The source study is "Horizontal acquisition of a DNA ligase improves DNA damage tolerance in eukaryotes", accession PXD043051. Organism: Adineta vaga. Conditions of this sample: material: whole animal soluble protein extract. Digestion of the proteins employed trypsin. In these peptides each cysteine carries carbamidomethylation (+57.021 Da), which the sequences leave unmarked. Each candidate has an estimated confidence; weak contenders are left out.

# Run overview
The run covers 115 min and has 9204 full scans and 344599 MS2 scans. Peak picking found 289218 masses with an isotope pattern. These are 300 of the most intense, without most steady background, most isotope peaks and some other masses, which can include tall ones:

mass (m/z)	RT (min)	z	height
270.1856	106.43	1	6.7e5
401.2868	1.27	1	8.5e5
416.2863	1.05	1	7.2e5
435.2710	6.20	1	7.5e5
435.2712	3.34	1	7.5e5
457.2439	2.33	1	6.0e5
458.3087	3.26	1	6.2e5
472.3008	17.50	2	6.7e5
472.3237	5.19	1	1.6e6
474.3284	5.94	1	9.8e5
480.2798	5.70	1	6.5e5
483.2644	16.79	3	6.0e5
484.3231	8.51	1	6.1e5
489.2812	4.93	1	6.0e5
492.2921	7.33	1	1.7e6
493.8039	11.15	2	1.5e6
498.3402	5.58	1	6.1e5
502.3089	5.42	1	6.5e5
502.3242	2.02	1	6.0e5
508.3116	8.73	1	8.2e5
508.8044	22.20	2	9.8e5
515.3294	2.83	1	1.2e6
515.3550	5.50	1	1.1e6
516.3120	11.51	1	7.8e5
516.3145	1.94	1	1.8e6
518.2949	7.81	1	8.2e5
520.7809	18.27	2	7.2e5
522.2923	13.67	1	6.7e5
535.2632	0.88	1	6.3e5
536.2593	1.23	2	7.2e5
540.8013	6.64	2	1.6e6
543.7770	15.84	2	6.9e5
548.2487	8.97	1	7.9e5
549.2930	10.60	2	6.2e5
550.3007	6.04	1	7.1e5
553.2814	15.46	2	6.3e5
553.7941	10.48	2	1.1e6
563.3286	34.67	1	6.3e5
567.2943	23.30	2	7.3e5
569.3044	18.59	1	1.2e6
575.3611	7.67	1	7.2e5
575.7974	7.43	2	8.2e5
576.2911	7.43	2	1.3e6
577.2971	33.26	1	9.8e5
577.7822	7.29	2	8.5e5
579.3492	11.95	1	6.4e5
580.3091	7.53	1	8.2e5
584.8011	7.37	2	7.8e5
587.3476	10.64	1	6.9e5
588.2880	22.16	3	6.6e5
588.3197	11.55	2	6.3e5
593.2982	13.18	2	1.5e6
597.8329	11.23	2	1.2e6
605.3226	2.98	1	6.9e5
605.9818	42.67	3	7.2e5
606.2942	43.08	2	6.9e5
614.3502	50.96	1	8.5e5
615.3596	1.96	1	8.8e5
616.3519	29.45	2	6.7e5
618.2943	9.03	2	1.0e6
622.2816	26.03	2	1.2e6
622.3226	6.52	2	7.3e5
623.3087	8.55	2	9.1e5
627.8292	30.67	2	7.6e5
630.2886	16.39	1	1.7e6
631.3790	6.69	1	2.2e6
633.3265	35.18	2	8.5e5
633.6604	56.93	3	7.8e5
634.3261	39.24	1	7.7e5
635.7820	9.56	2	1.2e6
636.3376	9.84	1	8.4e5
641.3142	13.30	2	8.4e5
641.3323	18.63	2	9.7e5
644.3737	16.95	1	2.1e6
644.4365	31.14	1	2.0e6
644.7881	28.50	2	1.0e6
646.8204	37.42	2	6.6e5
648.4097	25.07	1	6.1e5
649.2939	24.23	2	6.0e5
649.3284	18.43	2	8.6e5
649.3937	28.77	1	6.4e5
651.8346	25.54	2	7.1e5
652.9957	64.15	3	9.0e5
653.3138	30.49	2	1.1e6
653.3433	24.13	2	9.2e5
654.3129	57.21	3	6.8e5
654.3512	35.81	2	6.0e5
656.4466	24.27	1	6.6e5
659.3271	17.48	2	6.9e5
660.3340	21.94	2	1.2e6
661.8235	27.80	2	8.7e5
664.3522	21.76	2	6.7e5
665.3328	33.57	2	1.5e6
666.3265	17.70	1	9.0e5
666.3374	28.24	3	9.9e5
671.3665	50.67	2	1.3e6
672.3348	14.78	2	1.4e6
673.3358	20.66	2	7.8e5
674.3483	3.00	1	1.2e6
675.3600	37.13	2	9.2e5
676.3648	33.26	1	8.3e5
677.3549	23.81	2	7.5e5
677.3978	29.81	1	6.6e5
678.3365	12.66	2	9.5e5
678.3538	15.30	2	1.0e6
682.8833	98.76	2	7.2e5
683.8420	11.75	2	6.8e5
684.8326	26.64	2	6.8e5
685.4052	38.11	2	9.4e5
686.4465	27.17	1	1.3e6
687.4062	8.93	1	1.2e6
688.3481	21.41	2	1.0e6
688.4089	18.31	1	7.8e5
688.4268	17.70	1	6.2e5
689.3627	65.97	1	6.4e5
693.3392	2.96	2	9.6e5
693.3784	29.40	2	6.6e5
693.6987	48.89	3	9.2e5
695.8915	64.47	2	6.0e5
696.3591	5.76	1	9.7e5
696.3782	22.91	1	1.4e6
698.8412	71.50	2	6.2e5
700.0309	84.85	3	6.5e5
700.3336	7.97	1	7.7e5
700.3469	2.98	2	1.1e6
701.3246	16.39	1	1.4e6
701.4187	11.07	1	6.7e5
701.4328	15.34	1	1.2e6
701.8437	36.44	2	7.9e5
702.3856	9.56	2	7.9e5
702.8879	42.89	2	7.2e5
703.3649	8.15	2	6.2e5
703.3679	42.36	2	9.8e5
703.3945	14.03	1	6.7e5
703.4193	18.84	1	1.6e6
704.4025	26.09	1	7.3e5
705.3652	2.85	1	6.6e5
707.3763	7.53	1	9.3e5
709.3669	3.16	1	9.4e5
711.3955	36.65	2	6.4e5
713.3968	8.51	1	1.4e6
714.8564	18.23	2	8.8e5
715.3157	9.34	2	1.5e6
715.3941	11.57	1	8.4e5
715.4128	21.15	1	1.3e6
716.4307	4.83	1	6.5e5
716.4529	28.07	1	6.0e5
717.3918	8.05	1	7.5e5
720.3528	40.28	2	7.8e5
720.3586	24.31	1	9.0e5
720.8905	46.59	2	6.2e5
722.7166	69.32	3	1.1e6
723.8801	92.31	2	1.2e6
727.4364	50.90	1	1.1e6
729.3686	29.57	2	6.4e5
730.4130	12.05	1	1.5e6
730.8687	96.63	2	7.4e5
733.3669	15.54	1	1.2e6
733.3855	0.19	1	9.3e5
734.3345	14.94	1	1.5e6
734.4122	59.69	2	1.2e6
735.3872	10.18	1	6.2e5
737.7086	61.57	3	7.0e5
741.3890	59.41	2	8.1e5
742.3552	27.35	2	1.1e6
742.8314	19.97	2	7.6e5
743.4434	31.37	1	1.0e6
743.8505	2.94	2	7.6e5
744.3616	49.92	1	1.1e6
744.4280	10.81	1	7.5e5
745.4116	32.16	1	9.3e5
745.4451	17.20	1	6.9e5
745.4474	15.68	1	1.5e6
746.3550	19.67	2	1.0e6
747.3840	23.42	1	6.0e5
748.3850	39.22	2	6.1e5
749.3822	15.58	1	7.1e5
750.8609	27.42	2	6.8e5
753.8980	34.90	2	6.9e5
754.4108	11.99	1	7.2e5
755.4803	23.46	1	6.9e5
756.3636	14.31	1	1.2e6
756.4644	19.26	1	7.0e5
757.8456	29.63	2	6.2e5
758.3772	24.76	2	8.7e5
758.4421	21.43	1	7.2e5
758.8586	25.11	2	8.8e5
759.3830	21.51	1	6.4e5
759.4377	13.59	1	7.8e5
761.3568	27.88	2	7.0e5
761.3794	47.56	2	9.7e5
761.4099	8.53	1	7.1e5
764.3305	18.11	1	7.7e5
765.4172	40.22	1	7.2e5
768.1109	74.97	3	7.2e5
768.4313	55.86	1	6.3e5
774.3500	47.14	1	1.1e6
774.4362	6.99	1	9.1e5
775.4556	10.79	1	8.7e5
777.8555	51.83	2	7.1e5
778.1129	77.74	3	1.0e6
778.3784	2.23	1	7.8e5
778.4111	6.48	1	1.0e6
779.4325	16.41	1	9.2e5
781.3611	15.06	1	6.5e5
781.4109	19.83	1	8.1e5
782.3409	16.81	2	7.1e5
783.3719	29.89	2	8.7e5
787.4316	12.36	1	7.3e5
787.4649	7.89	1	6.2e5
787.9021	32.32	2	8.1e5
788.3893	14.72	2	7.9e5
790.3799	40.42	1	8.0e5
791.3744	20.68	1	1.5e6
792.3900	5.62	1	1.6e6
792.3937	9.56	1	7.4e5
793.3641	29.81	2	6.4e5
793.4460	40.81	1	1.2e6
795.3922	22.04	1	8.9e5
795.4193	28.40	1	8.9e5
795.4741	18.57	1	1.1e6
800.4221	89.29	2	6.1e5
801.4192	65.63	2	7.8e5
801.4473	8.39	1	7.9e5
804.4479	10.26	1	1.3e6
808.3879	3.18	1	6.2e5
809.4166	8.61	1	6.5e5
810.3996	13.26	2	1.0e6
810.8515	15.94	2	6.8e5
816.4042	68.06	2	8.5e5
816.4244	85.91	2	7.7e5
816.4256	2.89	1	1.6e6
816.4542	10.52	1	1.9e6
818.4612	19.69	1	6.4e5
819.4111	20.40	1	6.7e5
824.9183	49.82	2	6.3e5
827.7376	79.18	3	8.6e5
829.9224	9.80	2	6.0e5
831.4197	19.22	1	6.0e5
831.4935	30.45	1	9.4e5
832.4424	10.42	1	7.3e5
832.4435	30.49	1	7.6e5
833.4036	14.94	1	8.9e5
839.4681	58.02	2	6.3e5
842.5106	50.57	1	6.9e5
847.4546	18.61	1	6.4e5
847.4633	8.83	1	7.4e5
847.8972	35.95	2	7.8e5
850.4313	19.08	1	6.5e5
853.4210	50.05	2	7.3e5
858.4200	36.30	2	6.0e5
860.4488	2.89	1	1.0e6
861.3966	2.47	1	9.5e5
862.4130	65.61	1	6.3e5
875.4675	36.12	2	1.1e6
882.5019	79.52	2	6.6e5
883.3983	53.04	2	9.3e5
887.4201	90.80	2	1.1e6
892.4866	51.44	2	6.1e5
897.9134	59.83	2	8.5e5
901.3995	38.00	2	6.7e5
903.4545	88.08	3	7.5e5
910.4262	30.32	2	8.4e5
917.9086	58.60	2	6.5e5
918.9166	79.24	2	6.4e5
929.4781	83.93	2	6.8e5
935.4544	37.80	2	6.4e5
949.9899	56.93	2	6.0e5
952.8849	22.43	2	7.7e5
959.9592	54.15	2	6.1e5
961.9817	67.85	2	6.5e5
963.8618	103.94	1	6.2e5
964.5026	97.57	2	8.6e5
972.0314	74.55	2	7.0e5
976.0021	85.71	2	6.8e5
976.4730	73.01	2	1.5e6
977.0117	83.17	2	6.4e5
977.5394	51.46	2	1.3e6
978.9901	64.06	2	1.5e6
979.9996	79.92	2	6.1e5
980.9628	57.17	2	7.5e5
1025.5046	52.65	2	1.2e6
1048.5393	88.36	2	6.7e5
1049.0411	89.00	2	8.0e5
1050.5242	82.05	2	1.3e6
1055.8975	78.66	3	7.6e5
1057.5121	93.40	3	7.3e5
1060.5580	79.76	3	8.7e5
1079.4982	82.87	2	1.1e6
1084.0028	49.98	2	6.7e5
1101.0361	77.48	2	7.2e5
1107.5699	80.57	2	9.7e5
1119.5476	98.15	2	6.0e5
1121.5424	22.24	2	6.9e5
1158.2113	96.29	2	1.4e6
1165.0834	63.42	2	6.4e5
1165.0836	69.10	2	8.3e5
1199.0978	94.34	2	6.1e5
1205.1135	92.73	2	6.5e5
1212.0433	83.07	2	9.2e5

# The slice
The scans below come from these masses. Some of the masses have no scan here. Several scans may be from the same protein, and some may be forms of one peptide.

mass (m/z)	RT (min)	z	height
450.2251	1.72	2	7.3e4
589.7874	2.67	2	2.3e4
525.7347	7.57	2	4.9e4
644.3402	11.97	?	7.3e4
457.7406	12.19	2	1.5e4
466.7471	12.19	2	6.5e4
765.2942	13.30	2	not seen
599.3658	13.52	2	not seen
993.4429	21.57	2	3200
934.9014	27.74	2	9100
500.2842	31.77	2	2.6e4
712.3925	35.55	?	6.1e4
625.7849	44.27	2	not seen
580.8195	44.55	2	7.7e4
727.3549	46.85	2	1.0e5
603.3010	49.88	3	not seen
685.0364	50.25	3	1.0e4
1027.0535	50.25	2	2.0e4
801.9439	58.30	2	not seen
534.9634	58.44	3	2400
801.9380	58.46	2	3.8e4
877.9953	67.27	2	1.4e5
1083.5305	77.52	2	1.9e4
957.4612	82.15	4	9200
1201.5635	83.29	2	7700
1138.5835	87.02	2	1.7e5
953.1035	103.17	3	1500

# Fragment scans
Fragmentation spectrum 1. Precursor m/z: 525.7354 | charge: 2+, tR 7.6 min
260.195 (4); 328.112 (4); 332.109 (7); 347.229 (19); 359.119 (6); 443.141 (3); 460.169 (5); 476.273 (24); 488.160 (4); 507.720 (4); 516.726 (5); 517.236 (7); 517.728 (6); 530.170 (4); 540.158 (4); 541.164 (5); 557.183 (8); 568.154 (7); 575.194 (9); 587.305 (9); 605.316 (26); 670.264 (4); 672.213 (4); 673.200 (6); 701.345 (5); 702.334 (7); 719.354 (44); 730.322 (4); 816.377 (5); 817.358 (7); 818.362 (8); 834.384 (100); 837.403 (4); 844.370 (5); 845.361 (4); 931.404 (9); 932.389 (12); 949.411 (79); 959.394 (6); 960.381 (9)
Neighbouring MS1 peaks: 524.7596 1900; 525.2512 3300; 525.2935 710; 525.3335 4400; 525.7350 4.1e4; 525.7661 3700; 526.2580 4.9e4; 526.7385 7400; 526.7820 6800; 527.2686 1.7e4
Proposed sequence: TDDNEESLK (confidence 99%)
Source protein: UMP-CMP kinase (VCS650_LOCUS21383, A0A814QSM8, Adineta steineri)
Fragment annotation: 260.195 (y2) | 332.109 (b3) | 347.229 (y3) | 359.119 (internal DNE) | 460.169 (internal NEES) | 476.273 (y4) | 488.160 (internal DNEE) | 516.726 (p-H2O^2) | 557.183 (b5-H2O) | 575.194 (b5) | 587.305 (y5-H2O) | 605.316 (y5) | 701.345 (y6-H2O) | 702.334 (y6-NH3) | 719.354 (y6) | 816.377 (y7-H2O) | 817.358 (y7-NH3) | 834.384 (y7) | 931.404 (y8-H2O) | 932.389 (y8-NH3) | 949.411 (y8)

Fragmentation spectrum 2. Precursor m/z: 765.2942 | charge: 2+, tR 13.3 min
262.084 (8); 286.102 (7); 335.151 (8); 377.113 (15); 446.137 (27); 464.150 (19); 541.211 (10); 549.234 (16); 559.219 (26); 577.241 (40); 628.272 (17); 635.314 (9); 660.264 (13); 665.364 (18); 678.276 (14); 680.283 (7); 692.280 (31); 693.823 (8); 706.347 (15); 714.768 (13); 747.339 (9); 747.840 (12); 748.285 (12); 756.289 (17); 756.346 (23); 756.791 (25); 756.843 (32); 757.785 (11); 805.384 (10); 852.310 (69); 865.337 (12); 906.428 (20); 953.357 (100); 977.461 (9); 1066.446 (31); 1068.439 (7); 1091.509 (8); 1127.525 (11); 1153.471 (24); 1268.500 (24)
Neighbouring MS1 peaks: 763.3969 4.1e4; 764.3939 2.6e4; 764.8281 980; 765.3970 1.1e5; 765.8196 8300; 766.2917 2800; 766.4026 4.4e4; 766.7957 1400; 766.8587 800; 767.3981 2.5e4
Proposed sequence: TCDSLTCDNQCR (confidence 99%)
Source protein: CTCK domain-containing protein (EDS130_LOCUS3950, A0A813REQ5, Adineta ricciae)
Fragment annotation: 262.084 (b2) | 335.151 (y2) | 377.113 (b3) | 446.137 (b4-H2O) | 464.150 (b4) | 559.219 (b5-H2O) | 660.264 (b6-H2O) | 678.276 (b6) | 692.280 (y5) | 714.768 (y11^2) | 756.289 (p-H2O^2) | 756.791 (p-H2O^2 isotope) | 852.310 (y6) | 953.357 (y7) | 1066.446 (y8) | 1153.471 (y9) | 1268.500 (y10)

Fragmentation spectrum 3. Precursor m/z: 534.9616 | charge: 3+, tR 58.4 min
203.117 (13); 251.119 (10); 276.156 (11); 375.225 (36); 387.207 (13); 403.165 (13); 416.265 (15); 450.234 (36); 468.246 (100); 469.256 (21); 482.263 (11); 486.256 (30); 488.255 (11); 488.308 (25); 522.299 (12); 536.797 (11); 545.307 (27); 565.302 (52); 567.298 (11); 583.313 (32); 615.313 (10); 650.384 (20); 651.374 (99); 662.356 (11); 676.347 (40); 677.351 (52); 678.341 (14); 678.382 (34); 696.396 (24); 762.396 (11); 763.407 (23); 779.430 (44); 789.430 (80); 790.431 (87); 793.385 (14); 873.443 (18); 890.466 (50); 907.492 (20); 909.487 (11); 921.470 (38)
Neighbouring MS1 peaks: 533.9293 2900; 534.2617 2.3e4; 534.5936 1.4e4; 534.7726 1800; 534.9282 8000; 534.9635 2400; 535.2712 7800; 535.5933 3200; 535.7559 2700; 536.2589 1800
Proposed sequence: EIKDPLQQYLVEK (confidence 99%)
Source protein: S-(hydroxymethyl)glutathione dehydrogenase (XAT740_LOCUS24194, A0A814XH65, Adineta ricciae)
Fragment annotation: 276.156 (y2) | 375.225 (y3) | 468.246 (b4-H2O) | 486.256 (b4) | 488.308 (y4) | 565.302 (b5-H2O) | 583.313 (b5) | 651.374 (y5) | 678.382 (b6-H2O) | 696.396 (b6) | 779.430 (y6) | 890.466 (y7-NH3) | 907.492 (y7)

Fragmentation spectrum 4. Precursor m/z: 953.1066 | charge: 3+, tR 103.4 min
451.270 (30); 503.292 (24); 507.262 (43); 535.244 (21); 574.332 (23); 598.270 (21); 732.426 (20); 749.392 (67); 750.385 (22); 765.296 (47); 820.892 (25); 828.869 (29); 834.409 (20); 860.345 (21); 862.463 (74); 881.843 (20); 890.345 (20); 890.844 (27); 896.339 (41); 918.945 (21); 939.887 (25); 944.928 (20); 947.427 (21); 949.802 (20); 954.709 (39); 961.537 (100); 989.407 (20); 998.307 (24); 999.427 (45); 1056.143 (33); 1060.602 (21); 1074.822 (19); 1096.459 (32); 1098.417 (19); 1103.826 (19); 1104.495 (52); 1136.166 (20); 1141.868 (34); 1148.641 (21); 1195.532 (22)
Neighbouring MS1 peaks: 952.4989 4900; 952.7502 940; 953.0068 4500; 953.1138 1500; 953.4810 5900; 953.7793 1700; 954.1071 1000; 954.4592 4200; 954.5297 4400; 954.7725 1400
Proposed sequence: DVYHFMGCSSFSEYSVVLEISLCK (confidence 90%)
Source protein: a variant or close relative of S-(hydroxymethyl)glutathione dehydrogenase (XAT740_LOCUS24194, A0A814XH65, Adineta ricciae)
Fragment annotation: 507.262 (y4) | 574.332 (y10^2) | 749.392 (y6) | 765.296 (b13-H2O^2) | 862.463 (y7) | 890.345 (b15-H2O^2) | 890.844 (b15-H2O^2 isotope) | 939.887 (b16-H2O^2) | 947.427 (p-NH3^3) | 961.537 (y8) | 989.407 (b17-H2O^2) | 1060.602 (y9)

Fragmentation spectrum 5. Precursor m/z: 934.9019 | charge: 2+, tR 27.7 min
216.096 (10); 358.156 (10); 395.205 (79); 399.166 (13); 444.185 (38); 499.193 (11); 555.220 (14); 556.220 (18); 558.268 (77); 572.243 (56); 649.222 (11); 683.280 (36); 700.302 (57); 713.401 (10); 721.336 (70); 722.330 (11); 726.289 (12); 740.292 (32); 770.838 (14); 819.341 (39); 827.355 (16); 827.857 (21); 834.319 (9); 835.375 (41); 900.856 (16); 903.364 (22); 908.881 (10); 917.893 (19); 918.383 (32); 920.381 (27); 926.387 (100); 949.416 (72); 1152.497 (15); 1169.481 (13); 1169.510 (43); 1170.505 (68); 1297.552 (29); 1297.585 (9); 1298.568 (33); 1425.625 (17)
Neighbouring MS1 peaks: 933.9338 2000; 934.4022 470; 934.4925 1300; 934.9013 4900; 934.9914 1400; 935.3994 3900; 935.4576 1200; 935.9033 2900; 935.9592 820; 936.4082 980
Proposed sequence: TNNNQQGYNNYYGYR (confidence 99%)
Source protein: Uncharacterized protein (EDS130_LOCUS15666, A0A814HX05, Adineta ricciae)
Fragment annotation: 216.096 (b2) | 395.205 (y3) | 444.185 (b4) | 555.220 (b5-NH3) | 558.268 (y4) | 572.243 (b5) | 683.280 (b6-NH3) | 700.302 (b6) | 721.336 (y5) | 740.292 (b7-NH3) | 827.355 (y13^2) | 827.857 (y13^2 isotope) | 835.375 (y6) | 903.364 (b8-NH3) | 920.381 (b8) | 926.387 (p-NH3^2) | 949.416 (y7) | 1169.510 (y9) | 1297.552 (y10) | 1425.625 (y11)

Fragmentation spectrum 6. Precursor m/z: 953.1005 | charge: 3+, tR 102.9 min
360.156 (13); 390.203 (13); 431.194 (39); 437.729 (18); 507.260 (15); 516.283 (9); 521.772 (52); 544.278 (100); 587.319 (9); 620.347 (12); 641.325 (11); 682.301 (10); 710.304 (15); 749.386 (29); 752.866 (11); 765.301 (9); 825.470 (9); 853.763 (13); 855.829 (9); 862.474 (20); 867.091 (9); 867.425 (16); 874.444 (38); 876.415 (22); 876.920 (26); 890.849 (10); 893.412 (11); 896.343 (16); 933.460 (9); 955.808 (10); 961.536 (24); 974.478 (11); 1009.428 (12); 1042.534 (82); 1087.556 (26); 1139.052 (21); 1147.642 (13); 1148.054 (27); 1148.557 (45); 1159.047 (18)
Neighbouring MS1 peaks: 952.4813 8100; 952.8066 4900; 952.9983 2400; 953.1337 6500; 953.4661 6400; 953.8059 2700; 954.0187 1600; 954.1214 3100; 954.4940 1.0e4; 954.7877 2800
Same precursor as scan 4 and at about the same time. Recurring here: that scan's y4, y6, y7 and y8.
Proposed sequence: DVYHFMGCSSFSEYSVVLEISLCK (confidence 90%)
Source protein: a variant or close relative of S-(hydroxymethyl)glutathione dehydrogenase (XAT740_LOCUS24194, A0A814XH65, Adineta ricciae)
Fragment annotation: 360.156 (b3-H2O) | 507.260 (y4) | 620.347 (y5) | 749.386 (y6) | 765.301 (b13-H2O^2) | 855.829 (b14^2) | 862.474 (y7) | 961.536 (y8) | 1147.642 (y10)

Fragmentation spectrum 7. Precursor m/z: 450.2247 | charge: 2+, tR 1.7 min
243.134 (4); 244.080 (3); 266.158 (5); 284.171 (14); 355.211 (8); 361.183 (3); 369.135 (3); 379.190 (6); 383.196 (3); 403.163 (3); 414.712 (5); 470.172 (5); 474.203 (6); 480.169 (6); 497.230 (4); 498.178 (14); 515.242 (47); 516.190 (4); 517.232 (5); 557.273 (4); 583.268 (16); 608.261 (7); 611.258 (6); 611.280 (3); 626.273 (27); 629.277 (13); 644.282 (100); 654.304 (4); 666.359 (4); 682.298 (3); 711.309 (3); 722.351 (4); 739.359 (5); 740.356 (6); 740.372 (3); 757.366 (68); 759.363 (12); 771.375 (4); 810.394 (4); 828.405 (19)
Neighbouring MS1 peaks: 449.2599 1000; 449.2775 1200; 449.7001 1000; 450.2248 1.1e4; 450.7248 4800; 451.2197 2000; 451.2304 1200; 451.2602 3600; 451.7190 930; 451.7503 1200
Proposed sequence: AALECAHK (confidence 99%)
Source protein: S-(hydroxymethyl)glutathione dehydrogenase (XAT740_LOCUS24194, A0A814XH65, Adineta ricciae)
Fragment annotation: 243.134 (internal LE) | 284.171 (y2) | 355.211 (y3) | 369.135 (internal CAH) | 379.190 (y6^2) | 403.163 (internal LEC) | 414.712 (y7^2) | 474.203 (internal ALEC) | 497.230 (y4-H2O) | 498.178 (internal ECAH) | 515.242 (y4) | 626.273 (y5-H2O) | 644.282 (y5) | 739.359 (y6-H2O) | 757.366 (y6) | 810.394 (y7-H2O) | 828.405 (y7)

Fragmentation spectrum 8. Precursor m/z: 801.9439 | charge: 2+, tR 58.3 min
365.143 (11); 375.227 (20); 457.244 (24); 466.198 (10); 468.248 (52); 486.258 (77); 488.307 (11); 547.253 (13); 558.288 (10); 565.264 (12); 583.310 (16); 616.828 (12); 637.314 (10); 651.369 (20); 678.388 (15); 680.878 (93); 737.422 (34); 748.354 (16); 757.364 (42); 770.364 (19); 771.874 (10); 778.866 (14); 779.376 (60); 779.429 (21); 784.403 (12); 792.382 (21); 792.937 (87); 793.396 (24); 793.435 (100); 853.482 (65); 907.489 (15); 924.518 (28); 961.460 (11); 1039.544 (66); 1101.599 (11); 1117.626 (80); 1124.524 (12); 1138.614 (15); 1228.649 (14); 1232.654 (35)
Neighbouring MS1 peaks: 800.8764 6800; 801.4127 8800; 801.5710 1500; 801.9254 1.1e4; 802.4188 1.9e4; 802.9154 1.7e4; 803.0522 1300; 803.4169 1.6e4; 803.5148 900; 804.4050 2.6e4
Same neutral mass as scan 3, at another charge and at about the same time. Recurring here: that scan's b4, b5, y3, y4, y5, y6 and y7.
Proposed sequence: EIKDPLQQYLVEK (confidence 99%)
Source protein: S-(hydroxymethyl)glutathione dehydrogenase (XAT740_LOCUS24194, A0A814XH65, Adineta ricciae)
Fragment annotation: 375.227 (y3) | 468.248 (b4-H2O) | 486.258 (b4) | 488.307 (y4) | 558.288 (b9^2) | 583.310 (b5) | 616.828 (y10^2) | 651.369 (y5) | 678.388 (b6-H2O) | 680.878 (y11^2) | 737.422 (y12^2) | 779.429 (y6) | 792.937 (p-H2O^2) | 793.435 (p-NH3^2) | 907.489 (y7) | 1117.626 (y9) | 1228.649 (b10) | 1232.654 (y10)

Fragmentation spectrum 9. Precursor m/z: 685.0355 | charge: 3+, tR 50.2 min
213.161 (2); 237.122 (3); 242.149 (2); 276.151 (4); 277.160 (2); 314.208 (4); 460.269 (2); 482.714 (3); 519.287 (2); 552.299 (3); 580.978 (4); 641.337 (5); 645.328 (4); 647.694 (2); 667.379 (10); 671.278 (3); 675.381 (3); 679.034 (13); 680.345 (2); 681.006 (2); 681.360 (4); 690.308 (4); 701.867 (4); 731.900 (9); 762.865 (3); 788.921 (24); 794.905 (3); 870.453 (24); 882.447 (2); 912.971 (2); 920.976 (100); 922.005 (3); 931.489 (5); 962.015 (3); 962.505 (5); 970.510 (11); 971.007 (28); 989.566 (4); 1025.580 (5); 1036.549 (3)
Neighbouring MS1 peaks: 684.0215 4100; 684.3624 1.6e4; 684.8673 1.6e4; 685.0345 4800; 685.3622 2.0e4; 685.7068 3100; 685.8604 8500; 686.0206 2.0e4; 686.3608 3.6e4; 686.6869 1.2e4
Proposed sequence: not identified

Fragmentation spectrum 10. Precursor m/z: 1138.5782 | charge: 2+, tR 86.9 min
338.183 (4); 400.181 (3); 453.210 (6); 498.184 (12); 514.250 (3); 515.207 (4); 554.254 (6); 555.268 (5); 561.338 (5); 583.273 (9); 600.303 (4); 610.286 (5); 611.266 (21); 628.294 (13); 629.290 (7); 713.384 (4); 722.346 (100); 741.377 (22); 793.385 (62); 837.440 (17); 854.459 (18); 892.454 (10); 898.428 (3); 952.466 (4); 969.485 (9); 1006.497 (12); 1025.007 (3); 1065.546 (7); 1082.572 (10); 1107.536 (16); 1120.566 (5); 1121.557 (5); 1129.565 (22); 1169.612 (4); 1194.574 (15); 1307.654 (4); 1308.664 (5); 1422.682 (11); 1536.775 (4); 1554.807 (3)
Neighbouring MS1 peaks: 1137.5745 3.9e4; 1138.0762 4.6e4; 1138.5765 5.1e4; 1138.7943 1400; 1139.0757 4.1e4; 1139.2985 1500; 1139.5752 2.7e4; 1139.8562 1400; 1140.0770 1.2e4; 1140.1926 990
Proposed sequence: no confident match

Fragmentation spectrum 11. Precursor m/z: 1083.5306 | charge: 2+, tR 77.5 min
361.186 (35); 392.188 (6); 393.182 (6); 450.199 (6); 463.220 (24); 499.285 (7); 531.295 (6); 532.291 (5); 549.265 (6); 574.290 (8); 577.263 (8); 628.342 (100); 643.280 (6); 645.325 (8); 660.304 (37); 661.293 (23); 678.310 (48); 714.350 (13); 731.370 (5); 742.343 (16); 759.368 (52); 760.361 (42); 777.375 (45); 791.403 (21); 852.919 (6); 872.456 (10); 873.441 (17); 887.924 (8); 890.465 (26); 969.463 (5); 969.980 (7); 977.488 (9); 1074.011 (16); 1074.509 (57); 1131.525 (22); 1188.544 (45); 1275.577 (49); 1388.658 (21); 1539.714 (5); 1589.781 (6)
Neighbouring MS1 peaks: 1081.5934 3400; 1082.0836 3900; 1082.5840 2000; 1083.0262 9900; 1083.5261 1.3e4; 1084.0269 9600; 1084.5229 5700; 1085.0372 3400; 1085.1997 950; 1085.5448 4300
Proposed sequence: DLYANTVLSGGTTMNPGIADR (confidence 75%)
Fragment annotation: 361.186 (y3) | 392.188 (b3) | 450.199 (internal YANT) | 463.220 (b4) | 531.295 (y5) | 549.265 (a5) | 577.263 (b5) | 628.342 (y6) | 660.304 (b6-H2O) | 661.293 (b6-NH3) | 678.310 (b6) | 759.368 (b7-H2O) | 760.361 (b7-NH3) | 777.375 (b7) | 872.456 (b8-H2O) | 873.441 (y8) | 887.924 (y18^2) | 890.465 (b8) | 969.463 (y19^2) | 977.488 (b9) | 1074.509 (p-H2O^2) | 1589.781 (y16)

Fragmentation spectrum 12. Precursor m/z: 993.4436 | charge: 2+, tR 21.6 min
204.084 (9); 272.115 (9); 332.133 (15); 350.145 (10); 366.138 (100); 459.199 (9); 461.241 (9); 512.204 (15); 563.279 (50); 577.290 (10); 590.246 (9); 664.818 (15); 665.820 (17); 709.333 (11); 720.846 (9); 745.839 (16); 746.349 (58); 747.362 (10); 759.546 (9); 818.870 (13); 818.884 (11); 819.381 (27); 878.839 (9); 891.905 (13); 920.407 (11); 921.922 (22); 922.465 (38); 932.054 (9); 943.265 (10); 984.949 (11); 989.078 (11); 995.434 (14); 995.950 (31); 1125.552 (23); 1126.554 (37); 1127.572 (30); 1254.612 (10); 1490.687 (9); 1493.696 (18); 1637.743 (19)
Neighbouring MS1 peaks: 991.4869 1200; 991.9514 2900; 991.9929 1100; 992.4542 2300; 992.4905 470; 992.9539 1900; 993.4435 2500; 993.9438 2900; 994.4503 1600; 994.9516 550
Proposed sequence: no reliable match

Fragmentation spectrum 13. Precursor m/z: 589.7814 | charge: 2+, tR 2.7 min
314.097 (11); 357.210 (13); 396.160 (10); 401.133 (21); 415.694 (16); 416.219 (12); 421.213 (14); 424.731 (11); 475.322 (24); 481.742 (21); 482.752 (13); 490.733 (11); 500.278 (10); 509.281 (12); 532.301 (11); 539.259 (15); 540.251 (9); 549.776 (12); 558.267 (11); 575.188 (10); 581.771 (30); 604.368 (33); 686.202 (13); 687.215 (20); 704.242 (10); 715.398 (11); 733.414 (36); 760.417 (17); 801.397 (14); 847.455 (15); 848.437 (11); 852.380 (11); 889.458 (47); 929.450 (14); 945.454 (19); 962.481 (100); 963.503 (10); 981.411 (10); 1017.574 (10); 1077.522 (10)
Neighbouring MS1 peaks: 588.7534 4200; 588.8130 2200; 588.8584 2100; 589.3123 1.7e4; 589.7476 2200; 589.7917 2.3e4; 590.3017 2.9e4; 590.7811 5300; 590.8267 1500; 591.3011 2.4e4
Against scan 1, the neutral mass is about 128.09 Da heavier. The peaks in common include scan 1's b5. Shifted by that mass: that scan's y3 to 475.322 (y4 here), y4 to 604.368 (y5 here), y5 to 733.414 (y6 here), y6 to 847.455 (y7 here), y7 to 962.481 (y8 here).
Proposed sequence: TDDNEESLKK (confidence 99%)
Source protein: UMP-CMP kinase (VCS650_LOCUS21383, A0A814QSM8, Adineta steineri)
Fragment annotation: 314.097 (b3-H2O) | 475.322 (y4) | 481.742 (y8^2) | 539.259 (y9^2) | 575.188 (b5) | 604.368 (y5) | 687.215 (b6-NH3) | 704.242 (b6) | 715.398 (y6-H2O) | 733.414 (y6) | 847.455 (y7) | 945.454 (y8-NH3) | 962.481 (y8) | 1077.522 (y9)

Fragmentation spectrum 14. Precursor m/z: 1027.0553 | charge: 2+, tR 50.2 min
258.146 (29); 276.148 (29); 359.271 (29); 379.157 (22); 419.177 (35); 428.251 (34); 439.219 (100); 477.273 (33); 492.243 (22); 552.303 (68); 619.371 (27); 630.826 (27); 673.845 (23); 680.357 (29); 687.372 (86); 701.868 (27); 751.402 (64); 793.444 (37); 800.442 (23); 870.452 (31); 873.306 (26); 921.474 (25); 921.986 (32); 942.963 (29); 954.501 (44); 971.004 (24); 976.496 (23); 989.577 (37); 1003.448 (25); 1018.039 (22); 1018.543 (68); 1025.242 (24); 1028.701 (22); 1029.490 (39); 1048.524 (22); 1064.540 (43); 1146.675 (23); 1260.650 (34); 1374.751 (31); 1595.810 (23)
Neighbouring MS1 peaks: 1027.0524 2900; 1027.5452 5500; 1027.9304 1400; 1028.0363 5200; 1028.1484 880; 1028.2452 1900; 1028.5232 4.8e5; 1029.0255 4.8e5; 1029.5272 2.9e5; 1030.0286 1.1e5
Proposed sequence: no peptide assigned

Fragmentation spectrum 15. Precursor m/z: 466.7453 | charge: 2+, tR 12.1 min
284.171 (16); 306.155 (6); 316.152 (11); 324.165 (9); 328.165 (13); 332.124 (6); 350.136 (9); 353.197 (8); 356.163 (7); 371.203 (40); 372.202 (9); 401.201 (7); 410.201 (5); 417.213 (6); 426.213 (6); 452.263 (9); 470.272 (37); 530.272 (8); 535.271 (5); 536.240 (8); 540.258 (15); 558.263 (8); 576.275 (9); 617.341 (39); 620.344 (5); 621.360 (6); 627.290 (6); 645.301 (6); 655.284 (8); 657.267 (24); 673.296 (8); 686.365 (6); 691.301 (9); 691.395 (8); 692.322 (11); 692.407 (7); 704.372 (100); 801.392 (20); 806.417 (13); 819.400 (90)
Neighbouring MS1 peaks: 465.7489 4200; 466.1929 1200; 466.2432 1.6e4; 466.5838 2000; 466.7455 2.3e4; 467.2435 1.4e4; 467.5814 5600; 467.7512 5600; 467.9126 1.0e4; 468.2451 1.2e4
Proposed sequence: LDSFVSHK (confidence 98%)
Source protein: S-(hydroxymethyl)glutathione dehydrogenase (XAT740_LOCUS24194, A0A814XH65, Adineta ricciae)
Fragment annotation: 284.171 (y2) | 306.155 (internal VSH-H2O) | 316.152 (b3) | 324.165 (internal VSH) | 332.124 (internal DSF-H2O) | 350.136 (internal DSF) | 353.197 (y3-H2O) | 371.203 (y3) | 401.201 (y7-H2O^2) | 410.201 (y7^2) | 452.263 (y4-H2O) | 470.272 (y4) | 617.341 (y5) | 686.365 (y6-H2O) | 704.372 (y6) | 801.392 (y7-H2O) | 819.400 (y7)

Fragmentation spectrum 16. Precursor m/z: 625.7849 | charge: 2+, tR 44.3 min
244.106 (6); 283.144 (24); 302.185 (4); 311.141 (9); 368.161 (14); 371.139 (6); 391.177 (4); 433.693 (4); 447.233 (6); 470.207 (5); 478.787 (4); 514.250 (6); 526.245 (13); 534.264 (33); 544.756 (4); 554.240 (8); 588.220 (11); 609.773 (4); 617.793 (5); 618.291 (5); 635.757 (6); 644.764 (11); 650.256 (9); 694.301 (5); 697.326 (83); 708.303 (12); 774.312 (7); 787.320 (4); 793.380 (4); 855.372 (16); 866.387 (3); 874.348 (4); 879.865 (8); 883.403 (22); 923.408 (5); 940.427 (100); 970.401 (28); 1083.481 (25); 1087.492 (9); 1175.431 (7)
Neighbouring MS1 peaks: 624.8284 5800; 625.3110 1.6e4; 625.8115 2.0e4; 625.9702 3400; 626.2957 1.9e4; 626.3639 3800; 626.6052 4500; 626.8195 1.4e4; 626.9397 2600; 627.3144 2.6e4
Proposed sequence: YFGWYSQSGR (confidence 99%)
Source protein: Beta-glucuronidase (KXQ929_LOCUS21814, A0A819G9S6, Adineta steineri)
Fragment annotation: 244.106 (internal GW) | 283.144 (a2) | 311.141 (b2) | 368.161 (b3) | 391.177 (internal FGW) | 433.693 (y7-NH3^2) | 447.233 (y4) | 526.245 (a4) | 534.264 (y5) | 554.240 (b4) | 697.326 (y6) | 866.387 (y7-NH3) | 883.403 (y7) | 923.408 (y8-NH3) | 940.427 (y8) | 1087.492 (y9)

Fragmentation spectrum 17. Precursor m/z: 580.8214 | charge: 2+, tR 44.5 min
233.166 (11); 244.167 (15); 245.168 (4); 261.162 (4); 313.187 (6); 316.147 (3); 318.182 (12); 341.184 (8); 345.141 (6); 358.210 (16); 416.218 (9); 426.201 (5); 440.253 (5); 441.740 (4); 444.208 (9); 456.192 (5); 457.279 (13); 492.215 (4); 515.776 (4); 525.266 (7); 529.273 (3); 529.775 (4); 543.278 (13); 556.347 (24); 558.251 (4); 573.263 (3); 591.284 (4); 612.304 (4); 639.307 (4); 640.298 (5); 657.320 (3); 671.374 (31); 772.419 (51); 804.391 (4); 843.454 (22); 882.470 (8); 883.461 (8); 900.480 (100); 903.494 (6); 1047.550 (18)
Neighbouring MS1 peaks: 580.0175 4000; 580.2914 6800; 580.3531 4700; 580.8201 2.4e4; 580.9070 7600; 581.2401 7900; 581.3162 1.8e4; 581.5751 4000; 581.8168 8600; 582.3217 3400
Proposed sequence: LFGATDVVNPK (confidence 99%)
Source protein: S-(hydroxymethyl)glutathione dehydrogenase (XAT740_LOCUS24194, A0A814XH65, Adineta ricciae)
Fragment annotation: 233.166 (a2) | 244.167 (y2) | 261.162 (b2) | 313.187 (internal VVN) | 318.182 (b3) | 341.184 (y3-NH3) | 345.141 (internal GATD) | 358.210 (y3) | 440.253 (y4-NH3) | 441.740 (y9-H2O^2) | 457.279 (y4) | 556.347 (y5) | 671.374 (y6) | 772.419 (y7) | 843.454 (y8) | 882.470 (y9-H2O) | 883.461 (y9-NH3) | 900.480 (y9) | 1047.550 (y10)

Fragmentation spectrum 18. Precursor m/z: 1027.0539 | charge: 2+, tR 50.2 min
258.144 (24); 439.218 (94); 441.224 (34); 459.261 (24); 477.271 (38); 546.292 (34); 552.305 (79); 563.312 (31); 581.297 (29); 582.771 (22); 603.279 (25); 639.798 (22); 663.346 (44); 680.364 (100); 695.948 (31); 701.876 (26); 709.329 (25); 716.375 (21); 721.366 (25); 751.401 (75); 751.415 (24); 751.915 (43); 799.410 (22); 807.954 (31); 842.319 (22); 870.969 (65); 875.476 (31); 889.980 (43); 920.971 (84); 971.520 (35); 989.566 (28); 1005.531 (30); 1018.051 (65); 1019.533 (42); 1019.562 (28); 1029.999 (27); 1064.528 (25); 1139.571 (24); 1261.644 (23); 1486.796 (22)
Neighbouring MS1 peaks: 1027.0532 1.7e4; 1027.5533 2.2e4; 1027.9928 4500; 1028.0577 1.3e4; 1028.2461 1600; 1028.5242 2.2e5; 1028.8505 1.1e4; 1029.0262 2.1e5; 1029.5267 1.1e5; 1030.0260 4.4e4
Proposed sequence: not identified

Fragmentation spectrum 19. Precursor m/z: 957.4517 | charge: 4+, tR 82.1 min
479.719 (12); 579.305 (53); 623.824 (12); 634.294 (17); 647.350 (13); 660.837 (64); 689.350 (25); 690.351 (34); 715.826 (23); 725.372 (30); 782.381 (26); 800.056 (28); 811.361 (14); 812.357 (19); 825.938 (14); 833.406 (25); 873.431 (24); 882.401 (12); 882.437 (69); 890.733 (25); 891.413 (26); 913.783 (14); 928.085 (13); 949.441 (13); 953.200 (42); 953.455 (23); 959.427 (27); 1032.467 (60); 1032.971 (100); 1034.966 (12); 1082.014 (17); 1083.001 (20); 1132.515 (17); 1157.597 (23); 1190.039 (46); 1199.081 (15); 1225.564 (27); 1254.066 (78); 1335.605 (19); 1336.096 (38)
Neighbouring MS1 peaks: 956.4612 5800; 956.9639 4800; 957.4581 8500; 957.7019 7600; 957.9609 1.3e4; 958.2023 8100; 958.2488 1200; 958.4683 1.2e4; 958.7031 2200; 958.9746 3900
Proposed sequence: none found

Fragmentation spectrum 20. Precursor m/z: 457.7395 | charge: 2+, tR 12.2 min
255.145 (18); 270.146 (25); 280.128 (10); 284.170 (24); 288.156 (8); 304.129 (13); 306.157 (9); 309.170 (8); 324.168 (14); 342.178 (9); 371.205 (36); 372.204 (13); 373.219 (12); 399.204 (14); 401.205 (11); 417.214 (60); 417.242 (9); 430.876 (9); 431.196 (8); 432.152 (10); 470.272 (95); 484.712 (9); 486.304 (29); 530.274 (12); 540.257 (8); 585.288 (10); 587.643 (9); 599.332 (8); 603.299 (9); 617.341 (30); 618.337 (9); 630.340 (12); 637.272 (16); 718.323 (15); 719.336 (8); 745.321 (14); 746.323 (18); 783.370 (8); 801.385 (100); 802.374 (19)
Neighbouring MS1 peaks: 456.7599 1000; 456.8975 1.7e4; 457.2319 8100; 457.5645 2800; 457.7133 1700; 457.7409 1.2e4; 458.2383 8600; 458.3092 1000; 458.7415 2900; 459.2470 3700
Relative to scan 15, this peptide measures about 18.01 Da lighter. Recurring here: scan 15's y2, y3, y4 and y5. Shifted by that mass, divided by the ion's charge: scan 15's y7 to 801.385, y7^2 to 401.205.
Proposed sequence: LDS[-18.0106]FVSHK (confidence 50%); or LD[-18.0106]SFVSHK (confidence 35%)
Source protein: S-(hydroxymethyl)glutathione dehydrogenase (XAT740_LOCUS24194, A0A814XH65, Adineta ricciae)
Fragment annotation (best match): 270.146 (a3) | 280.128 (b3-H2O) | 284.170 (y2) | 306.157 (internal VSH-H2O) | 309.170 (y5^2) | 324.168 (internal VSH) | 371.205 (y3) | 401.205 (y7^2) | 431.196 (internal DS[-18.0106]FV) | 470.272 (y4) | 599.332 (y5-H2O) | 617.341 (y5) | 783.370 (y7-H2O) | 801.385 (y7)

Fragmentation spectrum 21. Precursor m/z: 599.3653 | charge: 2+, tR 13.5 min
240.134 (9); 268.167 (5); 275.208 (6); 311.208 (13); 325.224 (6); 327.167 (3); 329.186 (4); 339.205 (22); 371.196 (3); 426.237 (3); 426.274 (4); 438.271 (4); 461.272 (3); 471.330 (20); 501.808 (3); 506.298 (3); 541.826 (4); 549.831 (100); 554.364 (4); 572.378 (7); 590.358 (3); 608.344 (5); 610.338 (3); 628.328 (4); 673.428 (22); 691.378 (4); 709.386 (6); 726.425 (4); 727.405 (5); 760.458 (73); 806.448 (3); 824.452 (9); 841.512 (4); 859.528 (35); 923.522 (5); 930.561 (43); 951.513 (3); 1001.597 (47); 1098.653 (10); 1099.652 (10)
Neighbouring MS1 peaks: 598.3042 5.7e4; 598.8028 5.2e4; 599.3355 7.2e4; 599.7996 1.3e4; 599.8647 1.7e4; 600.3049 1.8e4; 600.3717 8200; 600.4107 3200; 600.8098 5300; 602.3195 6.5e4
Proposed sequence: VPAAVGTQIITK (confidence 90%)
Source protein: Uncharacterized protein (IZO911_LOCUS216, A0A818IF29, Adineta steineri)
Fragment annotation: 240.134 (internal PAA) | 268.167 (b3) | 311.208 (a4) | 339.205 (b4) | 438.271 (b5) | 549.831 (y11^2) | 590.358 (p-H2O^2) | 760.458 (y7) | 841.512 (y8-H2O) | 859.528 (y8) | 930.561 (y9) | 1001.597 (y10) | 1098.653 (y11) | 1099.652 (y11 isotope)

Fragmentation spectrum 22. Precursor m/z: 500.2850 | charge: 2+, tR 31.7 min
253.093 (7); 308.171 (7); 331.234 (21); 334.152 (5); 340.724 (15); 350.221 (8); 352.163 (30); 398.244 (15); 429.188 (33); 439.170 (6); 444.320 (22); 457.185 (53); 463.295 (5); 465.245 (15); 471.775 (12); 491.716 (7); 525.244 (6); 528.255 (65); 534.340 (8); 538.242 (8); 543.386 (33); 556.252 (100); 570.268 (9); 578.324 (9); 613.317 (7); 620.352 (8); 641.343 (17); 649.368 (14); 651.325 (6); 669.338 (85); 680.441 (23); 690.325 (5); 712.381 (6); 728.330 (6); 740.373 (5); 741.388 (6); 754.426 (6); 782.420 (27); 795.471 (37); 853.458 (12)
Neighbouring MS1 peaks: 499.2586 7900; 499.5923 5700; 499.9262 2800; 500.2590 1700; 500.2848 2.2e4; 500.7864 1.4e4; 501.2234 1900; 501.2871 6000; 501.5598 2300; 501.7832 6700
Proposed sequence: GFDHVILAK (confidence 99%)
Source protein: Beta-glucuronidase (KXQ929_LOCUS21814, A0A819G9S6, Adineta steineri)
Fragment annotation: 253.093 (internal DH) | 331.234 (y3) | 340.724 (y6^2) | 350.221 (internal HVI) | 352.163 (internal DHV) | 398.244 (y7^2) | 429.188 (a4) | 439.170 (b4-H2O) | 444.320 (y4) | 457.185 (b4) | 465.245 (internal DHVI) | 471.775 (y8^2) | 528.255 (a5) | 538.242 (b5-H2O) | 543.386 (y5) | 556.252 (b5) | 641.343 (a6) | 651.325 (b6-H2O) | 669.338 (b6) | 680.441 (y6) | 754.426 (a7) | 782.420 (b7) | 795.471 (y7) | 853.458 (b8)

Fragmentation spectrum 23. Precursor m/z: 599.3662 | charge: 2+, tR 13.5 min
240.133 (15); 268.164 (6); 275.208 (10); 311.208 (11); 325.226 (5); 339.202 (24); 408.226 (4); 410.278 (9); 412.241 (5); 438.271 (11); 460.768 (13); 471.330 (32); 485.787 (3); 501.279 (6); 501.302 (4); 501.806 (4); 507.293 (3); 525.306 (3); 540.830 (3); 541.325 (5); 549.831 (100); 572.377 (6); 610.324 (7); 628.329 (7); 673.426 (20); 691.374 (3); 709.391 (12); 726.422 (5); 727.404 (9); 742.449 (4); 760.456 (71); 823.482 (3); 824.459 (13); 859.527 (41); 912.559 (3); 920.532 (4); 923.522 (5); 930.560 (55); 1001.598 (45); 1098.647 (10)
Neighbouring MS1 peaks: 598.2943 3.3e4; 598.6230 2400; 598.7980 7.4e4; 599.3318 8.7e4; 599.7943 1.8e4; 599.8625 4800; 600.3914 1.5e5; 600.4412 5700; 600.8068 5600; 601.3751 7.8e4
The same precursor as scan 21 and at about the same time. The peaks in common include scan 21's b4, b5, y7, y8, y9, y10, y11 and y11^2.
Proposed sequence: VPAAVGTQIITK (confidence 90%)
Source protein: Uncharacterized protein (IZO911_LOCUS216, A0A818IF29, Adineta steineri)
Fragment annotation: 240.133 (internal PAA) | 268.164 (b3) | 311.208 (a4) | 339.202 (b4) | 410.278 (a5) | 438.271 (b5) | 501.302 (y10^2) | 501.806 (y10^2 isotope) | 549.831 (y11^2) | 742.449 (y7-H2O) | 760.456 (y7) | 859.527 (y8) | 930.560 (y9) | 1001.598 (y10) | 1098.647 (y11)

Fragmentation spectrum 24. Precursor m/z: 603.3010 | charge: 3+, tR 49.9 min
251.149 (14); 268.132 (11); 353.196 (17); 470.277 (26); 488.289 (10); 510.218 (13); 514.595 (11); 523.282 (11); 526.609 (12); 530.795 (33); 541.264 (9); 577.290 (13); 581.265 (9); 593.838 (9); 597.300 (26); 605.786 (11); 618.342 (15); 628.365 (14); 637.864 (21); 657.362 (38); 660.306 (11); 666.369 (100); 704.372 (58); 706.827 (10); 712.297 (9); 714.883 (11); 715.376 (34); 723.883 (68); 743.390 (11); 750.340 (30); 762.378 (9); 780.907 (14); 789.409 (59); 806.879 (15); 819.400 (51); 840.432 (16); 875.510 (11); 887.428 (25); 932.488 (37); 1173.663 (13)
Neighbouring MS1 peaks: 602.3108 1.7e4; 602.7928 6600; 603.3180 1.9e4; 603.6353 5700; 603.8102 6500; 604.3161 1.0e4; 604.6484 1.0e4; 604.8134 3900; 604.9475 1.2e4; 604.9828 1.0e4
Relative to scan 15, this peptide measures about 875.41 Da heavier. The peaks in common include that scan's y4, y6 and y7.
Proposed sequence: ETMDGTLKLDSFVSHK (confidence 99%)
Source protein: a variant or close relative of S-(hydroxymethyl)glutathione dehydrogenase (XAT740_LOCUS24194, A0A814XH65, Adineta ricciae)
Fragment annotation: 353.196 (y3-H2O) | 470.277 (y4) | 526.609 (y14^3) | 530.795 (y9^2) | 597.300 (p-H2O^3) | 637.864 (y11^2) | 657.362 (y12-H2O^2) | 666.369 (y12^2) | 704.372 (y6) | 714.883 (y13-H2O^2) | 715.376 (y13-NH3^2) | 723.883 (y13^2) | 789.409 (y14^2) | 819.400 (y7) | 932.488 (y8) | 1173.663 (y10)

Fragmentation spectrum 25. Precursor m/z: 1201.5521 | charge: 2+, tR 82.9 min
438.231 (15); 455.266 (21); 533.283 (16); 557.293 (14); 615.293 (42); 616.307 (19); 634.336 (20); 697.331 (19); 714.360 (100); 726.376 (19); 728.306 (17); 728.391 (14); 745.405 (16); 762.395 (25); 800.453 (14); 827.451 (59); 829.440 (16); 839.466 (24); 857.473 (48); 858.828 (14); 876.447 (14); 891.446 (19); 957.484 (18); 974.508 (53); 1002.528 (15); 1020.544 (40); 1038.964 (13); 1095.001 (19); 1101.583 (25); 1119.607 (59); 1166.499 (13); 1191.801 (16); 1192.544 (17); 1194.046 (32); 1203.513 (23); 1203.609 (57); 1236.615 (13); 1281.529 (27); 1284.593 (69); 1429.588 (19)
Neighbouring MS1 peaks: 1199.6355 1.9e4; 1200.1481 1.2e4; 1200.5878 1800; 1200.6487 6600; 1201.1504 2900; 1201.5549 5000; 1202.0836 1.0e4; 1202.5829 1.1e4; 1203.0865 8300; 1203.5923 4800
Proposed sequence: VNIQCVLFFDCDEKT[+27.9949]CVAR (confidence 80%); or VNIQCVLFFDCDEK[+27.9949]TCVAR (confidence 5%)
Source protein: UMP-CMP kinase (VCS650_LOCUS21383, A0A814QSM8, Adineta steineri) (or a close relative)
Fragment annotation (best match): 438.231 (b4-NH3) | 455.266 (b4) | 615.293 (b5) | 697.331 (b6-NH3) | 714.360 (b6) | 762.395 (y6) | 827.451 (b7) | 891.446 (y7) | 957.484 (b8-NH3) | 974.508 (b8) | 1095.001 (y17^2) | 1166.499 (y9) | 1192.544 (p-H2O^2) | 1236.615 (b10) | 1281.529 (y10)

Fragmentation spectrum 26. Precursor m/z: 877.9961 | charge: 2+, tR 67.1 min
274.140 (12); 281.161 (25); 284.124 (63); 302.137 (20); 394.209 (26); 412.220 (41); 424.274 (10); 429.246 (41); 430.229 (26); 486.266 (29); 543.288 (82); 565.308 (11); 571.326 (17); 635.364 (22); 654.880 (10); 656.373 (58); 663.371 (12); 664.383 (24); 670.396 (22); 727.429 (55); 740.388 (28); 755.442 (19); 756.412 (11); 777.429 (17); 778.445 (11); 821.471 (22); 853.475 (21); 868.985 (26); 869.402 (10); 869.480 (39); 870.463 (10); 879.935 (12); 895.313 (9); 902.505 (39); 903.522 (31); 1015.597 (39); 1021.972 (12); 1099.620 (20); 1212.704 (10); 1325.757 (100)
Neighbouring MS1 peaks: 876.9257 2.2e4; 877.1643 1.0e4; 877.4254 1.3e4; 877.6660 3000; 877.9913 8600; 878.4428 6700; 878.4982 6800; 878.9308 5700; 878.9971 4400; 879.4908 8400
Proposed sequence: [+42.0106]-ASTKPNVIFVLGGPGAGK (confidence 99%)
Source protein: UMP-CMP kinase (VCS650_LOCUS21383, A0A814QSM8, Adineta steineri)
Fragment annotation: 274.140 (a3) | 284.124 (b3-H2O) | 302.137 (b3) | 412.220 (b4-H2O) | 429.246 (y5) | 430.229 (b4) | 486.266 (y6) | 543.288 (y7) | 571.326 (internal PNVIF) | 635.364 (b12^2) | 656.373 (y8) | 670.396 (internal PNVIFV) | 727.429 (y15^2) | 740.388 (b7) | 755.442 (y9) | 821.471 (y17^2) | 853.475 (b8) | 868.985 (p-H2O^2) | 869.480 (p-NH3^2) | 902.505 (y10) | 1015.597 (y11) | 1099.620 (b10) | 1212.704 (b11) | 1325.757 (y14)

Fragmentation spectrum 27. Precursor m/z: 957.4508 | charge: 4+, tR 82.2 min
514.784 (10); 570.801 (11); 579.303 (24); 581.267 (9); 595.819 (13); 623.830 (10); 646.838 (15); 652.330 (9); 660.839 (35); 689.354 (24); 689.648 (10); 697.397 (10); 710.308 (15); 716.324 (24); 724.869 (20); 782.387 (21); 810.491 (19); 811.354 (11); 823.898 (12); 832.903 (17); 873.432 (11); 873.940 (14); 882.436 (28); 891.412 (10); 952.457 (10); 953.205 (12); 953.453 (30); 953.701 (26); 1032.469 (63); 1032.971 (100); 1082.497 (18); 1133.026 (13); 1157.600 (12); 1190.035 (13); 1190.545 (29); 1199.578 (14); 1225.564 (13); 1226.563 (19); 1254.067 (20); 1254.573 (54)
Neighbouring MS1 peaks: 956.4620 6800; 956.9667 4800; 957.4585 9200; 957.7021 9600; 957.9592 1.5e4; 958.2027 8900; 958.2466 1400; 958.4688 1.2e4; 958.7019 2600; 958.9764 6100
Proposed sequence: unidentified

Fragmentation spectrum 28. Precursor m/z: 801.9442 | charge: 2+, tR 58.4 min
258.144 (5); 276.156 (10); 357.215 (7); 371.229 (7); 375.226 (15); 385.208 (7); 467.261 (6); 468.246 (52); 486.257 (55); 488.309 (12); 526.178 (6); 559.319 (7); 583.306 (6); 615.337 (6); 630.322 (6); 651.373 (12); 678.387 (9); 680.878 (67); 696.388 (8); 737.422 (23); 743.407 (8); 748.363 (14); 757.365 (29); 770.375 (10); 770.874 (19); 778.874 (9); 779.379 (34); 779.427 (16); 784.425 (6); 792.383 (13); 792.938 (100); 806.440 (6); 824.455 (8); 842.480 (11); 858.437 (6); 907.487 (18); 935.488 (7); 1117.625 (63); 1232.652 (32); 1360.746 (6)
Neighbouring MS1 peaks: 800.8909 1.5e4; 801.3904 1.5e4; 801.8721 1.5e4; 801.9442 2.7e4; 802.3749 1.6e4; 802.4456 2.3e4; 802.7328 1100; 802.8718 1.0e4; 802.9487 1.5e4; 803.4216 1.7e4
The same precursor as scan 8 and at about the same time. The peaks in common include scan 8's y4, y5, y6, y7, y9, y10, y11^2 and y12^2.
Proposed sequence: EIKDPLQQYLVEK (confidence 99%)
Source protein: S-(hydroxymethyl)glutathione dehydrogenase (XAT740_LOCUS24194, A0A814XH65, Adineta ricciae)
Fragment annotation: 258.144 (y2-H2O) | 276.156 (y2) | 357.215 (y3-H2O) | 371.229 (b3) | 375.226 (y3) | 467.261 (internal PLQQ) | 468.246 (b4-H2O) | 486.257 (b4) | 488.309 (y4) | 559.319 (y9^2) | 583.306 (b5) | 630.322 (internal PLQQY) | 651.373 (y5) | 678.387 (b6-H2O) | 680.878 (y11^2) | 696.388 (b6) | 737.422 (y12^2) | 743.407 (internal PLQQYL) | 779.427 (y6) | 792.938 (p-H2O^2) | 806.440 (b7-H2O) | 824.455 (b7) | 907.487 (y7) | 935.488 (b8-NH3) | 1117.625 (y9) | 1232.652 (y10) | 1360.746 (y11)

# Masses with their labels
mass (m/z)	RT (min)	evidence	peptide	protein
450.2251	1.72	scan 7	AALECAHK	S-(hydroxymethyl)glutathione dehydrogenase (A0A814XH65)
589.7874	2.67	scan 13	TDDNEESLKK	UMP-CMP kinase (A0A814QSM8)
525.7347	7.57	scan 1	TDDNEESLK	UMP-CMP kinase (A0A814QSM8)
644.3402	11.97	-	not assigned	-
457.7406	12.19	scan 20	LDS[-18.0106]FVSHK (site uncertain)	S-(hydroxymethyl)glutathione dehydrogenase (A0A814XH65)
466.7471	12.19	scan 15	LDSFVSHK	S-(hydroxymethyl)glutathione dehydrogenase (A0A814XH65)
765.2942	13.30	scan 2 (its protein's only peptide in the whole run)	TCDSLTCDNQCR	CTCK domain-containing protein (A0A813REQ5) (rests on one peptide)
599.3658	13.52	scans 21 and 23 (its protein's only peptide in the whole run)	VPAAVGTQIITK	Uncharacterized protein (A0A818IF29) (rests on one peptide)
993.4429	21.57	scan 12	not assigned	-
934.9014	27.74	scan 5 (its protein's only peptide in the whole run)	TNNNQQGYNNYYGYR	Uncharacterized protein (A0A814HX05) (rests on one peptide)
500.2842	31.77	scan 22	GFDHVILAK	Beta-glucuronidase (A0A819G9S6)
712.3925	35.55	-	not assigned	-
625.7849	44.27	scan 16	YFGWYSQSGR	Beta-glucuronidase (A0A819G9S6)
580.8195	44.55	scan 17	LFGATDVVNPK	S-(hydroxymethyl)glutathione dehydrogenase (A0A814XH65)
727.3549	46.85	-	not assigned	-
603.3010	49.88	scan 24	ETMDGTLKLDSFVSHK	a variant or close relative of S-(hydroxymethyl)glutathione dehydrogenase (A0A814XH65)
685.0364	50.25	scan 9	not assigned	-
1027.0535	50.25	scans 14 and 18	not assigned	-
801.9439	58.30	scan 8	EIKDPLQQYLVEK	S-(hydroxymethyl)glutathione dehydrogenase (A0A814XH65)
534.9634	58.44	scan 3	EIKDPLQQYLVEK	S-(hydroxymethyl)glutathione dehydrogenase (A0A814XH65)
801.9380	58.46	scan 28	EIKDPLQQYLVEK	S-(hydroxymethyl)glutathione dehydrogenase (A0A814XH65)
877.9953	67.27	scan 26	[+42.0106]-ASTKPNVIFVLGGPGAGK	UMP-CMP kinase (A0A814QSM8)
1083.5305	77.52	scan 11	DLYANTVLSGGTTMNPGIADR (uncertain)	-
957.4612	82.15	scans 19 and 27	not assigned	-
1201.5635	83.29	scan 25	VNIQCVLFFDCDEKT[+27.9949]CVAR (site uncertain)	UMP-CMP kinase (A0A814QSM8) (or a close relative)
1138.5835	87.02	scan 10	not assigned	-
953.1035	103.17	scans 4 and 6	DVYHFMGCSSFSEYSVVLEISLCK	a variant or close relative of S-(hydroxymethyl)glutathione dehydrogenase (A0A814XH65)

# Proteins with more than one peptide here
- Scans 1, 13, 25 and 26: 4 peptides of UMP-CMP kinase (VCS650_LOCUS21383, A0A814QSM8, Adineta steineri). These scans cover residues 2-19, 110-128 and 139-148 of its 350 residues. 1 of the peptides could also come from a close relative.
- Scans 3, 4, 6, 7, 8, 15, 17, 20, 24 and 28: 6 peptides of S-(hydroxymethyl)glutathione dehydrogenase (XAT740_LOCUS24194, A0A814XH65, Adineta ricciae) or of its close relatives.
- Scans 16 and 22: 2 peptides of Beta-glucuronidase (KXQ929_LOCUS21814, A0A819G9S6, Adineta steineri). These scans cover residues 353-361 and 497-506 of its 643 residues.